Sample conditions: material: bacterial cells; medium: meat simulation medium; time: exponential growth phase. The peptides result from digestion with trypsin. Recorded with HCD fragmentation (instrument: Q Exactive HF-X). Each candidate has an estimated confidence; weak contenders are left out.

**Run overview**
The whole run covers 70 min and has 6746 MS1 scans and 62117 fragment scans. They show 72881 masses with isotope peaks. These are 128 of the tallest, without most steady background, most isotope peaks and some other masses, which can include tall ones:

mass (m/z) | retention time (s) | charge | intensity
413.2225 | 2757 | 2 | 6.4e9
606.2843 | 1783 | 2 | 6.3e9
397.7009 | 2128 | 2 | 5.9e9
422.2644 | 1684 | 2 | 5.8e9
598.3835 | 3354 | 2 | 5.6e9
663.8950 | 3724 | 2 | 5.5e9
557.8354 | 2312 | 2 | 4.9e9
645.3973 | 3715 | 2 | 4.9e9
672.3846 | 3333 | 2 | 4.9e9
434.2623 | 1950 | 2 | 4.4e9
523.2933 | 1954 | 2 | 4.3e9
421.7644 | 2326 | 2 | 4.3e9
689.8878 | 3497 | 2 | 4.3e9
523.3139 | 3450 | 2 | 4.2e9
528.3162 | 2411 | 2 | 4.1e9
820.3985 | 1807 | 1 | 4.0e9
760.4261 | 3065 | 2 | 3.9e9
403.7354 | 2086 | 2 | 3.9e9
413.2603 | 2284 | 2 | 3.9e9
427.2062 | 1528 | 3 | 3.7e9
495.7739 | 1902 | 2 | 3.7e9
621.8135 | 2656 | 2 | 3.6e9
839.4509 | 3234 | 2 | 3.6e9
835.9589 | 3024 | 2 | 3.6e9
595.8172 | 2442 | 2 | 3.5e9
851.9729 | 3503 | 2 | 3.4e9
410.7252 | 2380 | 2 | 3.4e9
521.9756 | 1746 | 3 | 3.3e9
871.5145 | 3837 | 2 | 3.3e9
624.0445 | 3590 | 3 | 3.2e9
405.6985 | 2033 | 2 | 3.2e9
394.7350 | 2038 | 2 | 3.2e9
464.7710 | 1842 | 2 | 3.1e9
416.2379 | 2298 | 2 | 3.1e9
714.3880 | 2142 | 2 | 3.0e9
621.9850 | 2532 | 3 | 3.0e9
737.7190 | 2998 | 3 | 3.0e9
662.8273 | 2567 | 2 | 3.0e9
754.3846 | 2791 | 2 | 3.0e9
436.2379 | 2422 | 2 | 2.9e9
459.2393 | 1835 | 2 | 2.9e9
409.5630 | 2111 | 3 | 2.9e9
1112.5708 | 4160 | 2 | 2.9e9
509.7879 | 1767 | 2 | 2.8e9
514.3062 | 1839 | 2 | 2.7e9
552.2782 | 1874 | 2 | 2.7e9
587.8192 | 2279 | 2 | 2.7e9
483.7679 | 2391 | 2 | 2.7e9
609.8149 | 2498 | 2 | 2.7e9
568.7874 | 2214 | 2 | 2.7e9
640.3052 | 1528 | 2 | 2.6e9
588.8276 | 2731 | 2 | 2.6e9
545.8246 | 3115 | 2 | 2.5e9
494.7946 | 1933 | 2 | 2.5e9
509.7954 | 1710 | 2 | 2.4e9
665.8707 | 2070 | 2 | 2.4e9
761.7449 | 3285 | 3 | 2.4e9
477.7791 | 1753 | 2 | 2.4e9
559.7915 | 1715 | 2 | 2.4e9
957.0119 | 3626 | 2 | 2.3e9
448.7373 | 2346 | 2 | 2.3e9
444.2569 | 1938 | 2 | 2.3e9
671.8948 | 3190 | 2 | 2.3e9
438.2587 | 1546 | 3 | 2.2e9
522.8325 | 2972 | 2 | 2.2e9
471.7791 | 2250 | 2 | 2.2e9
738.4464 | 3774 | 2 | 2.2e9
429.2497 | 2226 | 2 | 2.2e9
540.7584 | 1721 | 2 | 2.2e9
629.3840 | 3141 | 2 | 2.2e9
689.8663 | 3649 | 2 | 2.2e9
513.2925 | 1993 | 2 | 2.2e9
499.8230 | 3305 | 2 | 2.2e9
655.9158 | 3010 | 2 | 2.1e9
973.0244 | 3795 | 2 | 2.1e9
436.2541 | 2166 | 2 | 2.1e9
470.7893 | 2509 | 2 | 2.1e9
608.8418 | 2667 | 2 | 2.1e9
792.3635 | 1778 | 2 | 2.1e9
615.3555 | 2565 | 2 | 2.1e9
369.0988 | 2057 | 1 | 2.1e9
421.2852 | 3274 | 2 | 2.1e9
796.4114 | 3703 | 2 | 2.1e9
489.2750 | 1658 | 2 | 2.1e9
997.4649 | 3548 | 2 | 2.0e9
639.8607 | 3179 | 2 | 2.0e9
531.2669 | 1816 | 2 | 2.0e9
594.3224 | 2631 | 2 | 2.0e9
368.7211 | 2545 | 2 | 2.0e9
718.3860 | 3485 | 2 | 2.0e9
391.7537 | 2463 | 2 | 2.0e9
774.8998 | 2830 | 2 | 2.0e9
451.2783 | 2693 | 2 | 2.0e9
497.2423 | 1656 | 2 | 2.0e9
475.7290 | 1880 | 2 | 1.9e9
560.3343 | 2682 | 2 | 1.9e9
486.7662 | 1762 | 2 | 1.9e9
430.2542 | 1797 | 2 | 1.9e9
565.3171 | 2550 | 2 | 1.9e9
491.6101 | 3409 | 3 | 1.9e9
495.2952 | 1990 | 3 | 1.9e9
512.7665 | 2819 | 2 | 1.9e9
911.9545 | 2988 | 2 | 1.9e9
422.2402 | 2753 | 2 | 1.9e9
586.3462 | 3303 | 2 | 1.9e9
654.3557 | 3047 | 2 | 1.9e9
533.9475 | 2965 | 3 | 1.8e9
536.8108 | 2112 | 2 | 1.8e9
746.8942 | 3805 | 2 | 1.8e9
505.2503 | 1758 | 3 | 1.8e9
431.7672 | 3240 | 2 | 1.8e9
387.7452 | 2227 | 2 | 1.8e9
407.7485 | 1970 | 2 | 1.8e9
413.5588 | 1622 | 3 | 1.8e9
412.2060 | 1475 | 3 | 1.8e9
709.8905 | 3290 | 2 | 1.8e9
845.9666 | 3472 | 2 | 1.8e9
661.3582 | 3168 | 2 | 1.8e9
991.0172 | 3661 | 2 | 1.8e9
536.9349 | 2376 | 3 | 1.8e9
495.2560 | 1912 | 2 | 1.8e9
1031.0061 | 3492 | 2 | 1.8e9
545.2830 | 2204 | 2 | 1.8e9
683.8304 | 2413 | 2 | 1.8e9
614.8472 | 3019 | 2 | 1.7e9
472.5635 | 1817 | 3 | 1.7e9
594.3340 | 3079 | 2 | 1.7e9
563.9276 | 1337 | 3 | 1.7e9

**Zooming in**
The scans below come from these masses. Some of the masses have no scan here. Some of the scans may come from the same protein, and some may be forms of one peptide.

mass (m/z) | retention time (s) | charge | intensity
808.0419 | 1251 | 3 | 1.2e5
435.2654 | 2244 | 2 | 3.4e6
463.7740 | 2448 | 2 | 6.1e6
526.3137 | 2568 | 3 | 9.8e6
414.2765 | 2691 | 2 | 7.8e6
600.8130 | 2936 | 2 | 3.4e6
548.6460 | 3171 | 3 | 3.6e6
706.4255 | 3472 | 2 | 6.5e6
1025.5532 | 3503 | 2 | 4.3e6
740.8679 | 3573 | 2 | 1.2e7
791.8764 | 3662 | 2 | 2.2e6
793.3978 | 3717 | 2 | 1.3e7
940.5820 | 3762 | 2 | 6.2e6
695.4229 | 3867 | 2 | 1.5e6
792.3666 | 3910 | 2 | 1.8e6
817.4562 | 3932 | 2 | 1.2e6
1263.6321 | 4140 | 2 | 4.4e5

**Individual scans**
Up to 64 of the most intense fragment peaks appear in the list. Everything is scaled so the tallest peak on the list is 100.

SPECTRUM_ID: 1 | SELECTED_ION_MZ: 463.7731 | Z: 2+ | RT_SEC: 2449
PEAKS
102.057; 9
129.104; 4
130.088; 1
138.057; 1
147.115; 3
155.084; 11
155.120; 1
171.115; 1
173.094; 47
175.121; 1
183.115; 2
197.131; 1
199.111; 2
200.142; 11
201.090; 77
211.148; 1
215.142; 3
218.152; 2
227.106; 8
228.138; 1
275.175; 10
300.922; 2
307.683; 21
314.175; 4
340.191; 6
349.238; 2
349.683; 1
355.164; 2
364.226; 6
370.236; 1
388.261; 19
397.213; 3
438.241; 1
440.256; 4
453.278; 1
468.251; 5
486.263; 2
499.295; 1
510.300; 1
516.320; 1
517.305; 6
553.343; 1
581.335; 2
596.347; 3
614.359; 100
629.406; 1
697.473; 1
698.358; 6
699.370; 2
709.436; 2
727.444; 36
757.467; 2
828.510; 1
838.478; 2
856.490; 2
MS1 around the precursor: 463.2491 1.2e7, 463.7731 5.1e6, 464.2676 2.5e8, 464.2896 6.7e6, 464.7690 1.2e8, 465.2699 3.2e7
Hits: {"DNPALVIGK": "40%", "PIQEIAQK": "25%", "something else": "35%"}
What each peak is, assuming the first: 130.088 -> y1-NH3 | 147.115 -> y1 | 349.238 -> y7++ | 697.473 -> y7

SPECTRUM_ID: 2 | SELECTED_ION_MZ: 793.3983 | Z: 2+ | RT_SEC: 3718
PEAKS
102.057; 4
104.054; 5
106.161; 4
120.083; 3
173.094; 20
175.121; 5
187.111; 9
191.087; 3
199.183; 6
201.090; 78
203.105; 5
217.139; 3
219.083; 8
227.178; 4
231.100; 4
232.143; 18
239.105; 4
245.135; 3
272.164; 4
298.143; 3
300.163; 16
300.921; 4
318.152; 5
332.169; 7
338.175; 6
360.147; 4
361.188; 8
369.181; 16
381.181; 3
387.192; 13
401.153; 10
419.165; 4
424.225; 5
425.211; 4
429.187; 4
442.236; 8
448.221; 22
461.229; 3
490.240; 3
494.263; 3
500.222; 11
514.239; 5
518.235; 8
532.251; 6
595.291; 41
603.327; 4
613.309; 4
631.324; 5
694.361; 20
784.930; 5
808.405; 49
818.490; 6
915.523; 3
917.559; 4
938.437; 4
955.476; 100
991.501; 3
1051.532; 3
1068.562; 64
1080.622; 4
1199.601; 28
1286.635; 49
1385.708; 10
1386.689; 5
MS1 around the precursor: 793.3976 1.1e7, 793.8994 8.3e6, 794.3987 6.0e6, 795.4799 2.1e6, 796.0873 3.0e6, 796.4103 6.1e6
Hits: {"AEVSMLFNVFSEGR": "99%"}
What each peak is: 102.057 -> Imm-E | 104.054 -> Imm-M | 120.083 -> Imm-F | 173.094 -> a2 | 175.121 -> y1 | 187.111 -> internal VS | 191.087 -> internal SM-CO | 201.090 -> b2 | 217.139 -> internal ML-CO | 219.083 -> internal SM | 232.143 -> y2 | 245.135 -> internal ML | 272.164 -> a3 | 300.163 -> b3 | 318.152 -> internal VSM | 332.169 -> internal SML | 361.188 -> y3 | 369.181 -> b4-H2O | 387.192 -> b4 | 448.221 -> y4 | 490.240 -> a5 | 500.222 -> b5-H2O | 518.235 -> b5 | 595.291 -> y5 | 603.327 -> a6 | 613.309 -> b6-H2O | 631.324 -> b6 | 694.361 -> y6 | 808.405 -> y7 | 955.476 -> y8 | 991.501 -> b9 | 1051.532 -> y9-NH3 | 1068.562 -> y9 | 1199.601 -> y10 | 1286.635 -> y11 | 1385.708 -> y12

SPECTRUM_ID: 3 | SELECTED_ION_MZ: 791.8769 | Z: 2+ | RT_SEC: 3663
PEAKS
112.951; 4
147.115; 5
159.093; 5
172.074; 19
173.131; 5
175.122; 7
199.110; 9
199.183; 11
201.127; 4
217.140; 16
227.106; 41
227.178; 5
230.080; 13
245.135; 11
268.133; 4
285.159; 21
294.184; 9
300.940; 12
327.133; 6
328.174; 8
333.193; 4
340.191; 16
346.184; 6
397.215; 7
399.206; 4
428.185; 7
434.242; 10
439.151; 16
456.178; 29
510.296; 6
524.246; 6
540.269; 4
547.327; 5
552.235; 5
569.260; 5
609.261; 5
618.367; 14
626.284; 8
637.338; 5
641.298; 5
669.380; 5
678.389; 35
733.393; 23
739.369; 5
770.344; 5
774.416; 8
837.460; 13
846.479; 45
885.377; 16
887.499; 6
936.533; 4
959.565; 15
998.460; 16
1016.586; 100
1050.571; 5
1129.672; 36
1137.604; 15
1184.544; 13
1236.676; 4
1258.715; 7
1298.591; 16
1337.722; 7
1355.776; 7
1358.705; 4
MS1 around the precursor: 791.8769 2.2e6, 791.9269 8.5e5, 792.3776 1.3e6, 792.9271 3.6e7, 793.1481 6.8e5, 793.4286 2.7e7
Hits: {"NGLNWLDEMSEFK": "99%"}
What each peak is: 147.115 -> y1 | 159.093 -> Imm-W | 172.074 -> b2 | 268.133 -> b3-NH3 | 285.159 -> b3 | 294.184 -> y2 | 399.206 -> b4 | 641.298 -> y5 | 770.344 -> y6 | 885.377 -> y7 | 998.460 -> y8 | 1184.544 -> y9 | 1298.591 -> y10
Another precursor seems to contribute: MITVSNVSLLFSDR (2+), giving 175.122 -> y1 | 245.135 -> b2 | 346.184 -> b3 | 637.338 -> y5 | 837.460 -> y7 | 936.533 -> y8 | 1050.571 -> y9 | 1137.604 -> y10 | 1236.676 -> y11 | 1337.722 -> y12

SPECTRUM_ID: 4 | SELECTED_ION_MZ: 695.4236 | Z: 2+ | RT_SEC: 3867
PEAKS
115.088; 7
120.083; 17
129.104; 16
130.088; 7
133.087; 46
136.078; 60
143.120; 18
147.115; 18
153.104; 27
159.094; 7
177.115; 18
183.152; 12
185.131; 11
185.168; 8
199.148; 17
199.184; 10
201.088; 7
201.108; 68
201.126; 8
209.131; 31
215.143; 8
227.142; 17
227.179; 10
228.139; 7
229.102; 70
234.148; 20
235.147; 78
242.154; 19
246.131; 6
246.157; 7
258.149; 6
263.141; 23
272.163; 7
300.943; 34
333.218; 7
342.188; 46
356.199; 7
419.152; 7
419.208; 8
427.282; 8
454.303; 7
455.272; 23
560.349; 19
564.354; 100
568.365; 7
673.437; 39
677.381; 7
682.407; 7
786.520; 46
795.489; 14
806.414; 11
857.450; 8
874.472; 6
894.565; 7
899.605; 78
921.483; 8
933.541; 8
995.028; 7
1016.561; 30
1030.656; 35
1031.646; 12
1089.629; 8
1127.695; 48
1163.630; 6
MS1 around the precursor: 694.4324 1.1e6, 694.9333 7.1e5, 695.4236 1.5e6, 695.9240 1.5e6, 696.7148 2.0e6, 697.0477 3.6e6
Hits: {"YVPMLLINIVSK": "99%"}
What each peak is: 129.104 -> y1-H2O | 130.088 -> y1-NH3 | 136.078 -> Imm-Y | 147.115 -> y1 | 199.184 -> internal LL-CO | 201.108 -> internal PM-CO | 227.179 -> internal LL | 228.139 -> internal IN | 229.102 -> internal PM | 234.148 -> y2 | 235.147 -> a2 | 263.141 -> b2 | 333.218 -> y3 | 342.188 -> b3-H2O | 455.272 -> internal PMLL | 560.349 -> y5 | 564.354 -> y10++ | 568.365 -> internal PMLLI | 673.437 -> y6 | 682.407 -> internal PMLLIN | 786.520 -> y7 | 899.605 -> y8 | 1030.656 -> y9 | 1127.695 -> y10

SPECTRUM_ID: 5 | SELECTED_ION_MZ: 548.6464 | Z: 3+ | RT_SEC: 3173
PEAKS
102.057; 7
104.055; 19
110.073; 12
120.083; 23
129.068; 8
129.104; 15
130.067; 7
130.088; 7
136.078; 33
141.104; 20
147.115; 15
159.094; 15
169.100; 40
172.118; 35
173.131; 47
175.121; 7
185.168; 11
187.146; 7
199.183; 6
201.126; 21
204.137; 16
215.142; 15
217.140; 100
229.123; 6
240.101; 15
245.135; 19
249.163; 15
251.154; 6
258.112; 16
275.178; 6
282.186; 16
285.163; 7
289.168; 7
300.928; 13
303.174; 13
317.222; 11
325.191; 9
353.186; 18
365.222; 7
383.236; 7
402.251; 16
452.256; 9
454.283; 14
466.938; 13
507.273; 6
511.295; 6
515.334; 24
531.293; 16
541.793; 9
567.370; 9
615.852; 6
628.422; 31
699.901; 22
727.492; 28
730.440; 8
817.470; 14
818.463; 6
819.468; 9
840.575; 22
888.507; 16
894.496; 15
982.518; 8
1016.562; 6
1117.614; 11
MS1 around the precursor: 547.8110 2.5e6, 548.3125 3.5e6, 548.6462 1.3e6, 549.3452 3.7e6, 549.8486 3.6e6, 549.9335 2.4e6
Hits: {"MLPALTQASYLHIGK as its M+1 isotope": "99%"}
What each peak is: 104.055 -> Imm-M | 110.073 -> Imm-H | 129.104 -> y1-H2O | 130.088 -> y1-NH3 | 136.078 -> Imm-Y | 147.115 -> y1 | 204.137 -> y2 | 217.140 -> a2 | 245.135 -> b2 | 282.186 -> internal LPA | 317.222 -> y3 | 383.236 -> internal PALT | 454.283 -> y4 | 466.938 -> y13+++ | 511.295 -> internal PALTQ | 567.370 -> y5 | 615.852 -> y11++ | 699.901 -> y13++ | 730.440 -> y6 | 817.470 -> y7 | 888.507 -> y8 | 1016.562 -> y9 | 1117.614 -> y10

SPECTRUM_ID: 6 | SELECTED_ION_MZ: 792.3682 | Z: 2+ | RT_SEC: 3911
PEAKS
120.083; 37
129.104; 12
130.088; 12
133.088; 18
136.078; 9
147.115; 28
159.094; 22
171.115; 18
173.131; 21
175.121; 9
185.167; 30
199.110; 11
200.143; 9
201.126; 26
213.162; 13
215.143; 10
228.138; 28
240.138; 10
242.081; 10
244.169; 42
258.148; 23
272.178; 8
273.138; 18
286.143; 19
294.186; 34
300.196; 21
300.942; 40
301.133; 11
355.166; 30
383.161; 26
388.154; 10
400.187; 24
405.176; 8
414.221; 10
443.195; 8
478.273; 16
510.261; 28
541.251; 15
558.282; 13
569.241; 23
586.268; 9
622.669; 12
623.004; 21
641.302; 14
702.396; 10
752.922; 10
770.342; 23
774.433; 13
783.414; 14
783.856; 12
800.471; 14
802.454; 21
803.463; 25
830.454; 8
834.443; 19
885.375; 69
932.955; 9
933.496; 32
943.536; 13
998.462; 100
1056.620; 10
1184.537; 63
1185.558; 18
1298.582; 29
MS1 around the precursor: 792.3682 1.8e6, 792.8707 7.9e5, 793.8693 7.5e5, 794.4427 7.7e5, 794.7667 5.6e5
Compared with scan 3, this peptide measures about 0.98 Da heavier. Shared peaks include that scan's y1, y2, y5, y6, y7, y8, y9 and y10. Moved by the same mass: scan 3's b3 to 286.143, b4 to 400.187.
Hits: {"N[Deamidated]GLNWLDEMSEFK": "95%"}
What each peak is: 120.083 -> Imm-F | 129.104 -> y1-H2O | 130.088 -> y1-NH3 | 147.115 -> y1 | 159.094 -> Imm-W | 171.115 -> internal GL | 200.143 -> internal LN-CO | 228.138 -> internal LN | 258.148 -> a3 | 273.138 -> internal NW-CO | 286.143 -> b3 | 294.186 -> y2 | 301.133 -> internal NW | 383.161 -> b4-NH3 | 400.187 -> b4 | 414.221 -> internal LNW | 443.195 -> y7++ | 510.261 -> y4 | 569.241 -> b5-NH3 | 586.268 -> b5 | 641.302 -> y5 | 770.342 -> y6 | 783.856 -> precursor-NH3++ | 885.375 -> y7 | 998.462 -> y8 | 1184.537 -> y9 | 1298.582 -> y10

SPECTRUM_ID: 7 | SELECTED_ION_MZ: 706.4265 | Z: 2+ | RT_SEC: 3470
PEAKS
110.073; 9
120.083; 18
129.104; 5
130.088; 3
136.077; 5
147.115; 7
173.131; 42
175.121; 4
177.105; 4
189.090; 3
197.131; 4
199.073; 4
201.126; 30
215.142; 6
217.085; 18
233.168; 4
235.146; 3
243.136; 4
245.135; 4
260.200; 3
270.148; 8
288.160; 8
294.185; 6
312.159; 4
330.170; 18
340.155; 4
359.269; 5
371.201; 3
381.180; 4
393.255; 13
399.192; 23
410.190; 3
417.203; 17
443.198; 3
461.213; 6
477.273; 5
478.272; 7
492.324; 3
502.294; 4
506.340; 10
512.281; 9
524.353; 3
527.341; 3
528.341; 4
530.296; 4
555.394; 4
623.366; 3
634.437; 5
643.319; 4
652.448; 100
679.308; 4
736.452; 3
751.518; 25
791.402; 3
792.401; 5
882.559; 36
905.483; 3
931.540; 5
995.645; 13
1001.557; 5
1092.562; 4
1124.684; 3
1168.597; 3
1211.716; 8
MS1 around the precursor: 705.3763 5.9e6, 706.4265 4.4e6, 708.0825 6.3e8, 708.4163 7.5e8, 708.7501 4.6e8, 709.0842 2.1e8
Hits: {"SISEIMVPPVVIK": "99%"}
What each peak is: 129.104 -> y1-H2O | 130.088 -> y1-NH3 | 147.115 -> y1 | 173.131 -> a2 | 189.090 -> internal SE-CO | 197.131 -> internal VP | 199.073 -> internal SE-H2O | 201.126 -> b2 | 215.142 -> internal EI-CO | 217.085 -> internal SE | 243.136 -> internal EI | 245.135 -> internal IM | 260.200 -> y2 | 270.148 -> b3-H2O | 288.160 -> b3 | 294.185 -> internal VPP | 312.159 -> internal ISE-H2O | 330.170 -> internal ISE | 359.269 -> y3 | 393.255 -> internal VPPV | 399.192 -> b4-H2O | 417.203 -> b4 | 461.213 -> internal SEIM | 506.340 -> internal PPVVI | 512.281 -> b5-H2O | 555.394 -> y5 | 643.319 -> b6-H2O | 652.448 -> y6 | 751.518 -> y7 | 882.559 -> y8 | 995.645 -> y9 | 1124.684 -> y10 | 1211.716 -> y11

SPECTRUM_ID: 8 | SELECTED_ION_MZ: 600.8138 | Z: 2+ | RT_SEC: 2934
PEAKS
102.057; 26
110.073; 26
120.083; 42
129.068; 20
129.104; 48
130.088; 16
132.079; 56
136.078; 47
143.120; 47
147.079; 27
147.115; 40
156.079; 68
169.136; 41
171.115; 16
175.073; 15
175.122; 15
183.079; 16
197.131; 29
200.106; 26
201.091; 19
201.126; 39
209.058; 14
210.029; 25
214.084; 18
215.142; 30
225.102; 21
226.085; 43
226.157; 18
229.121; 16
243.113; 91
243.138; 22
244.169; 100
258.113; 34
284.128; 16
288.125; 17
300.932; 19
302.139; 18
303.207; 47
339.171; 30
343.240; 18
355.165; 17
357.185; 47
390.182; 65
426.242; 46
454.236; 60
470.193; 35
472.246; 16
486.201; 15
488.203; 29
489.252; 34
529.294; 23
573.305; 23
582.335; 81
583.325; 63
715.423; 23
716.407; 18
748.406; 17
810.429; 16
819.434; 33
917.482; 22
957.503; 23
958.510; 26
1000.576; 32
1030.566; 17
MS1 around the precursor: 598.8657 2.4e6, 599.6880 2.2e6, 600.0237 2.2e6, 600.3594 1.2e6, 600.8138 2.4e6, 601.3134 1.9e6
Hits: {"NQNEILVFSH": "99%"}
What each peak is: 102.057 -> Imm-E | 110.073 -> Imm-H | 120.083 -> Imm-F | 156.079 -> y1 | 225.102 -> b2-H2O | 226.085 -> b2-NH3 | 243.113 -> b2 | 390.182 -> y3 | 486.201 -> b4 | 489.252 -> y4 | 715.423 -> y6 | 958.510 -> b8

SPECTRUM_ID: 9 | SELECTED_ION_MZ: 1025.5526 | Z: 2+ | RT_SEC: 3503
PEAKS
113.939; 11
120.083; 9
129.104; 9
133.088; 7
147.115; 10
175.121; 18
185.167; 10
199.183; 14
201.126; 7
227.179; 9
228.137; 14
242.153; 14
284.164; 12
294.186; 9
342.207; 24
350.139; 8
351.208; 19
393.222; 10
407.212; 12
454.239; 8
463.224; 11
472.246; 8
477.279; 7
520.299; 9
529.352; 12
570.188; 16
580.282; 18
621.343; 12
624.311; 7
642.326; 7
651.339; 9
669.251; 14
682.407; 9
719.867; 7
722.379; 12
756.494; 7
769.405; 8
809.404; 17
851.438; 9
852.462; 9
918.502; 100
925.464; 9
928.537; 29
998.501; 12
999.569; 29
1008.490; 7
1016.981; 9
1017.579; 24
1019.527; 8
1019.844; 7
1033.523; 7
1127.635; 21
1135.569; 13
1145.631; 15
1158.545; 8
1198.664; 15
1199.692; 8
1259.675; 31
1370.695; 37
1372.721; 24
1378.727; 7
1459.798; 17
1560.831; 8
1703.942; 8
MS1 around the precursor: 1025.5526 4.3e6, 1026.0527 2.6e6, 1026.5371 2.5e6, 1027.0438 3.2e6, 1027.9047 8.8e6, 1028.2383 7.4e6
Hits: {"STISTTSLNQVPVAMIMTR": "99%"}
What each peak is: 175.121 -> y1 | 284.164 -> b3-H2O | 407.212 -> y3 | 472.246 -> b5-H2O | 520.299 -> y4 | 651.339 -> y5 | 722.379 -> y6 | 918.502 -> y8 | 999.569 -> y9-H2O | 1017.579 -> y9 | 1033.523 -> b10 | 1145.631 -> y10 | 1259.675 -> y11 | 1459.798 -> y13 | 1560.831 -> y14

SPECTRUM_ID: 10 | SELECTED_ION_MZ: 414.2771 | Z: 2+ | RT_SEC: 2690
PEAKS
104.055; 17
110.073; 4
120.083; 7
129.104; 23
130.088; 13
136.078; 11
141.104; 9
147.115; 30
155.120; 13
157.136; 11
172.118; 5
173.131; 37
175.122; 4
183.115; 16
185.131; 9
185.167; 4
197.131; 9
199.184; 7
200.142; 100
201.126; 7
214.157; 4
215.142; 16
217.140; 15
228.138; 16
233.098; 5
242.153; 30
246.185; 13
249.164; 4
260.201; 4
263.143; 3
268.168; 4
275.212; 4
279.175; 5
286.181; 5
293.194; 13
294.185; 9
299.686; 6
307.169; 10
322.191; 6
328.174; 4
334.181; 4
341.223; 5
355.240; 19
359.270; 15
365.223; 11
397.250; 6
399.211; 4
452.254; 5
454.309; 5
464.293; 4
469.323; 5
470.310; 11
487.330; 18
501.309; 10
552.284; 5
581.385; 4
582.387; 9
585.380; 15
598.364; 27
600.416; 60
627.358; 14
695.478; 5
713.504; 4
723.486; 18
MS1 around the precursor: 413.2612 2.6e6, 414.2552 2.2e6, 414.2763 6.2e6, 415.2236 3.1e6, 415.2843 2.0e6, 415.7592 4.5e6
Hits: {"NIIQIVK": "99%"}
What each peak is: 129.104 -> y1-H2O | 130.088 -> y1-NH3 | 147.115 -> y1 | 200.142 -> a2 | 228.138 -> b2 | 246.185 -> y2 | 341.223 -> b3 | 355.240 -> internal IIQ | 359.270 -> y3 | 452.254 -> b4-NH3 | 454.309 -> internal IQIV | 469.323 -> y4-H2O | 487.330 -> y4 | 600.416 -> y5 | 713.504 -> y6

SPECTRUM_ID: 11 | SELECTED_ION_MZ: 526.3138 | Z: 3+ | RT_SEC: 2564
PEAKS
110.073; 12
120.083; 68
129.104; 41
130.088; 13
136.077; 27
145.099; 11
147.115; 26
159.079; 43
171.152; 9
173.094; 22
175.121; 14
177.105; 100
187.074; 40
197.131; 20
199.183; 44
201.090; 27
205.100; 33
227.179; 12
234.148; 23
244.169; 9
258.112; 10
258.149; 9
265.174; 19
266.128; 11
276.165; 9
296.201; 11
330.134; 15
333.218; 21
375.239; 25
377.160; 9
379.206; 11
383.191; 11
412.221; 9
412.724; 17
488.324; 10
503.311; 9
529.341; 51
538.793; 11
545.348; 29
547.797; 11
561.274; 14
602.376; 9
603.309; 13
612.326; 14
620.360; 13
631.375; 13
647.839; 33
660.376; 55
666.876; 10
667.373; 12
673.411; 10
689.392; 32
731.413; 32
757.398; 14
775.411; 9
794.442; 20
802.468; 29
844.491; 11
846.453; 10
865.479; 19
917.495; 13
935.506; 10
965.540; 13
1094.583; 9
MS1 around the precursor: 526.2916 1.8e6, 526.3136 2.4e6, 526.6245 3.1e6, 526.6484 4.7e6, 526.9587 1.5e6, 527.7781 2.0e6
Hits: {"IIQHQIDSLPVVSK": "99%"}
What each peak is: 110.073 -> Imm-H | 129.104 -> y1-H2O | 130.088 -> y1-NH3 | 147.115 -> y1 | 199.183 -> a2 | 227.179 -> b2 | 234.148 -> y2 | 265.174 -> y5++ | 296.201 -> internal PVV | 333.218 -> y3 | 529.341 -> y5 | 620.360 -> b5 | 666.876 -> y12-H2O++ | 667.373 -> y12-NH3++ | 844.491 -> y8 | 917.495 -> b8-H2O | 935.506 -> b8
Another precursor seems to contribute: DAAYEIIEK (2+), giving 187.074 -> b2 | 258.112 -> b3 | 631.375 -> y5 | 794.442 -> y6 | 865.479 -> y7

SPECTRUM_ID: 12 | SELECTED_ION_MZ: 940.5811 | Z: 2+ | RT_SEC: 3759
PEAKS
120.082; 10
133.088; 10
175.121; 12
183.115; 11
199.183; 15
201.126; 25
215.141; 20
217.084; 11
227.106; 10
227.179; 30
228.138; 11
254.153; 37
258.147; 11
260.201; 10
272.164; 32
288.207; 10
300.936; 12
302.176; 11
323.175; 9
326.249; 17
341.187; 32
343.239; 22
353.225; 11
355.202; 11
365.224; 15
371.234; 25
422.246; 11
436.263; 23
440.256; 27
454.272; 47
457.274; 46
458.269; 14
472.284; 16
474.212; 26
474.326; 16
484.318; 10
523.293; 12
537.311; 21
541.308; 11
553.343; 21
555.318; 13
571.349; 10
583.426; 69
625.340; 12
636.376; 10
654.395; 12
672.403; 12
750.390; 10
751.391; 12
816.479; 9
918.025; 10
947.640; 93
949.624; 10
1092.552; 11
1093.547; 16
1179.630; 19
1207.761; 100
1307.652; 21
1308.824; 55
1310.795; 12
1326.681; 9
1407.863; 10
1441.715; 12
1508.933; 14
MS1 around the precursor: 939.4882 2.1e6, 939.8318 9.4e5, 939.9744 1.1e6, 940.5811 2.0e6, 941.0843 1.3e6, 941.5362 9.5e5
Hits: {"ISAVTVTPYPPGIPLILK as its M+1 isotope": "99%"}
What each peak is: 183.115 -> b2-H2O | 199.183 -> internal LI-CO | 201.126 -> b2 | 227.179 -> internal LI | 254.153 -> b3-H2O | 258.147 -> internal SAV | 260.201 -> y2 | 272.164 -> b3 | 302.176 -> internal TVT | 343.239 -> a4 | 353.225 -> b4-H2O | 365.224 -> internal PPGI | 371.234 -> b4 | 454.272 -> b5-H2O | 472.284 -> b5 | 474.326 -> y9++ | 553.343 -> b6-H2O | 571.349 -> b6 | 583.426 -> y5 | 625.340 -> internal PYPPGI | 654.395 -> b7-H2O | 672.403 -> b7 | 947.640 -> y9 | 1207.761 -> y11 | 1508.933 -> y14

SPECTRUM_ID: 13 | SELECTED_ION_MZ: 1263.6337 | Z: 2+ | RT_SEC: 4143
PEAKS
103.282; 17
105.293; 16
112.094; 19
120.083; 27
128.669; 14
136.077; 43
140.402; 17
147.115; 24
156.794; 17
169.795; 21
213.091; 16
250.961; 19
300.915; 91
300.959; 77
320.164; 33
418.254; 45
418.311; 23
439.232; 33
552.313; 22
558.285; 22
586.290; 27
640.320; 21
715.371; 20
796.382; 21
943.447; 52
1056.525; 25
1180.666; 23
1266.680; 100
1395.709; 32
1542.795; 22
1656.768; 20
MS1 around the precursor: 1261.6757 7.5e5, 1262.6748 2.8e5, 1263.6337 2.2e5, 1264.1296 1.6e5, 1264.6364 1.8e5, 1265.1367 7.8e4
Hits: {"VGYFFAGQNFEPLLFEDLYEK": "90%"}
What each peak is: 120.083 -> Imm-F | 136.077 -> Imm-Y | 147.115 -> y1 | 320.164 -> b3 | 439.232 -> y3 | 552.313 -> y4 | 715.371 -> internal PLLFED | 796.382 -> y6 | 943.447 -> y7 | 1056.525 -> y8 | 1266.680 -> y10 | 1395.709 -> y11 | 1542.795 -> y12

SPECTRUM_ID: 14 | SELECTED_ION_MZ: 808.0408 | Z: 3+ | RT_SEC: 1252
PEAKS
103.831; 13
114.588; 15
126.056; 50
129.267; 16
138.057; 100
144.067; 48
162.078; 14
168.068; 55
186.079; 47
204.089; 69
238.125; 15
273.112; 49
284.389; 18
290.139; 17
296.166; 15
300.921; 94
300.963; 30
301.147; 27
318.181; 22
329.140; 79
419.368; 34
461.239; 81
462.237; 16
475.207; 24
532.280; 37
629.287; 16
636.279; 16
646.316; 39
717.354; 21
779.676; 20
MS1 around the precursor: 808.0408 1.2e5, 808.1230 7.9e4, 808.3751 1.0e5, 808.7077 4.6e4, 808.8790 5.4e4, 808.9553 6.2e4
Hits: unknown

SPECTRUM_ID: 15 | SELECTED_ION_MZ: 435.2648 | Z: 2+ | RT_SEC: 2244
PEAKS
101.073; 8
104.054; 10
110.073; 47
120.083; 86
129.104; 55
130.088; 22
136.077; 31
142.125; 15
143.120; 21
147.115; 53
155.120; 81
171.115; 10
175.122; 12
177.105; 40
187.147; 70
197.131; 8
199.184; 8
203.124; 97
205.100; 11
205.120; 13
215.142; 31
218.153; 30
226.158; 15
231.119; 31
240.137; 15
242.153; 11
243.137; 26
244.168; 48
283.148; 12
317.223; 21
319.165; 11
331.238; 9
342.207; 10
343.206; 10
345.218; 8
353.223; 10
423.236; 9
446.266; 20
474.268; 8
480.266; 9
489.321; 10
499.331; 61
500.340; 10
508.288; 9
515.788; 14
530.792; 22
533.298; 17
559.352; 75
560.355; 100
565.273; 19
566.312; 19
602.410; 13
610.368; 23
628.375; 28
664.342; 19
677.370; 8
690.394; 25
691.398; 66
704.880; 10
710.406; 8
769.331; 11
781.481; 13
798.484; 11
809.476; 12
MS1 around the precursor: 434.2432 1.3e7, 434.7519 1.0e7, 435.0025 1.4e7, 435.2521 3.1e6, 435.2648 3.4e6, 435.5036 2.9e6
Hits: {"AGIEPAALK": "90%"}
What each peak is: 101.073 -> a2 | 129.104 -> y1-H2O | 130.088 -> y1-NH3 | 147.115 -> y1 | 242.153 -> b3 | 331.238 -> y3 | 499.331 -> y5 | 610.368 -> y6-H2O | 628.375 -> y6 | 798.484 -> y8

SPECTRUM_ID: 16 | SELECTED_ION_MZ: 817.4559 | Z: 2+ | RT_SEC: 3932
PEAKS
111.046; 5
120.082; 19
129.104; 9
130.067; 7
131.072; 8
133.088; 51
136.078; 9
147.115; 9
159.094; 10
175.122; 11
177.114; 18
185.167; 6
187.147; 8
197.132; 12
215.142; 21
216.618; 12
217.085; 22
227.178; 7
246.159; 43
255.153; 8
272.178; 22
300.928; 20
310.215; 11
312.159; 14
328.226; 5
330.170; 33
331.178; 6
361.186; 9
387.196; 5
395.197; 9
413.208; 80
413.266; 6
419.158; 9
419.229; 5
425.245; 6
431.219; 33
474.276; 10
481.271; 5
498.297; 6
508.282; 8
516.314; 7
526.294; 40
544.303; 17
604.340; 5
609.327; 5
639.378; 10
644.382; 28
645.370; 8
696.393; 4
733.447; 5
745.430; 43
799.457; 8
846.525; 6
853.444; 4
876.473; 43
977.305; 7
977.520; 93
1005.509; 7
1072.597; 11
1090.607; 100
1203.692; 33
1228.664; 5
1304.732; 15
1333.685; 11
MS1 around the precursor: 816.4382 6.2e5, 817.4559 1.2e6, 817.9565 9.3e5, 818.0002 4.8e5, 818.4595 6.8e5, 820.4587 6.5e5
Hits: {"TDLTILTMTGILDAR": "99%"}
What each peak is: 175.122 -> y1 | 187.147 -> internal LT-CO | 197.132 -> internal LT-H2O | 215.142 -> internal LT | 217.085 -> b2 | 227.178 -> internal IL | 246.159 -> y2 | 310.215 -> internal LTI-H2O | 312.159 -> b3-H2O | 328.226 -> internal LTI | 330.170 -> b3 | 361.186 -> y3 | 413.208 -> b4-H2O | 431.219 -> b4 | 474.276 -> y4 | 526.294 -> b5-H2O | 544.303 -> b5 | 639.378 -> b6-H2O | 644.382 -> y6 | 745.430 -> y7 | 876.473 -> y8 | 977.520 -> y9 | 1072.597 -> y10-H2O | 1090.607 -> y10 | 1203.692 -> y11 | 1304.732 -> y12

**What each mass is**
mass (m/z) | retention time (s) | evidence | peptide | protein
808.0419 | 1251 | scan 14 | unassigned | -
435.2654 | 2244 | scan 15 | AGIEPAALK | Lysine decarboxylase (A0A7Z8CZQ2)
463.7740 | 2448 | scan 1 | DNPALVIGK (only a guess) | Transcriptional repressor CcpN (A0A2R8A0N5), if the peptide is right
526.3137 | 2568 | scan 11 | IIQHQIDSLPVVSK | Transcriptional repressor CcpN (A0A2R8A0N5)
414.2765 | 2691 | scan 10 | NIIQIVK | Transcriptional repressor CcpN (A0A2R8A0N5)
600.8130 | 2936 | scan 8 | NQNEILVFSH | Lysine decarboxylase (A0A7Z8CZQ2)
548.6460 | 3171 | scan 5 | MLPALTQASYLHIGK as its M+1 isotope | Lysine decarboxylase (A0A7Z8CZQ2)
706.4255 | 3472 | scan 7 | SISEIMVPPVVIK | Transcriptional repressor CcpN (A0A2R8A0N5)
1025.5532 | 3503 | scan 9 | STISTTSLNQVPVAMIMTR | Transcriptional repressor CcpN (A0A2R8A0N5)
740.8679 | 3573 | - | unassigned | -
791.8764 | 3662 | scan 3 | NGLNWLDEMSEFK | Lysine decarboxylase (A0A7Z8CZQ2)
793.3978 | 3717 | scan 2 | AEVSMLFNVFSEGR | DUF975 domain-containing protein (A0A5F0MEC8)
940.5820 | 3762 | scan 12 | ISAVTVTPYPPGIPLILK as its M+1 isotope | Lysine decarboxylase (A0A7Z8CZQ2)
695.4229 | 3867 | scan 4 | YVPMLLINIVSK | DUF975 domain-containing protein (A0A5F0MEC8)
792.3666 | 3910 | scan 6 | N[Deamidated]GLNWLDEMSEFK | Lysine decarboxylase (A0A7Z8CZQ2)
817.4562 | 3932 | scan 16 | TDLTILTMTGILDAR | Transcriptional repressor CcpN (A0A2R8A0N5)
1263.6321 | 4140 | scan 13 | VGYFFAGQNFEPLLFEDLYEK | Transcriptional repressor CcpN (A0A2R8A0N5)

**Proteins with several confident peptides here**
- Scans 2 and 4: 2 peptides of DUF975 domain-containing protein (CKN69_08210, A0A5F0MEC8). These scans cover residues 81-106 of its 255 residues.
- Scans 3, 5, 6, 8, 12 and 15: 5 peptides of Lysine decarboxylase (CKN69_07390, A0A7Z8CZQ2). These scans cover residues 35-47, 147-155, 230-244, 418-435 and 462-471 of its 471 residues.
- Scans 7, 9, 10, 11, 13 and 16: 6 peptides of Transcriptional repressor CcpN (CKN69_09700, A0A2R8A0N5). These scans cover residues 9-15, 38-52, 55-88, 128-146 and 166-179 of its 207 residues. Scan 1 may belong here too.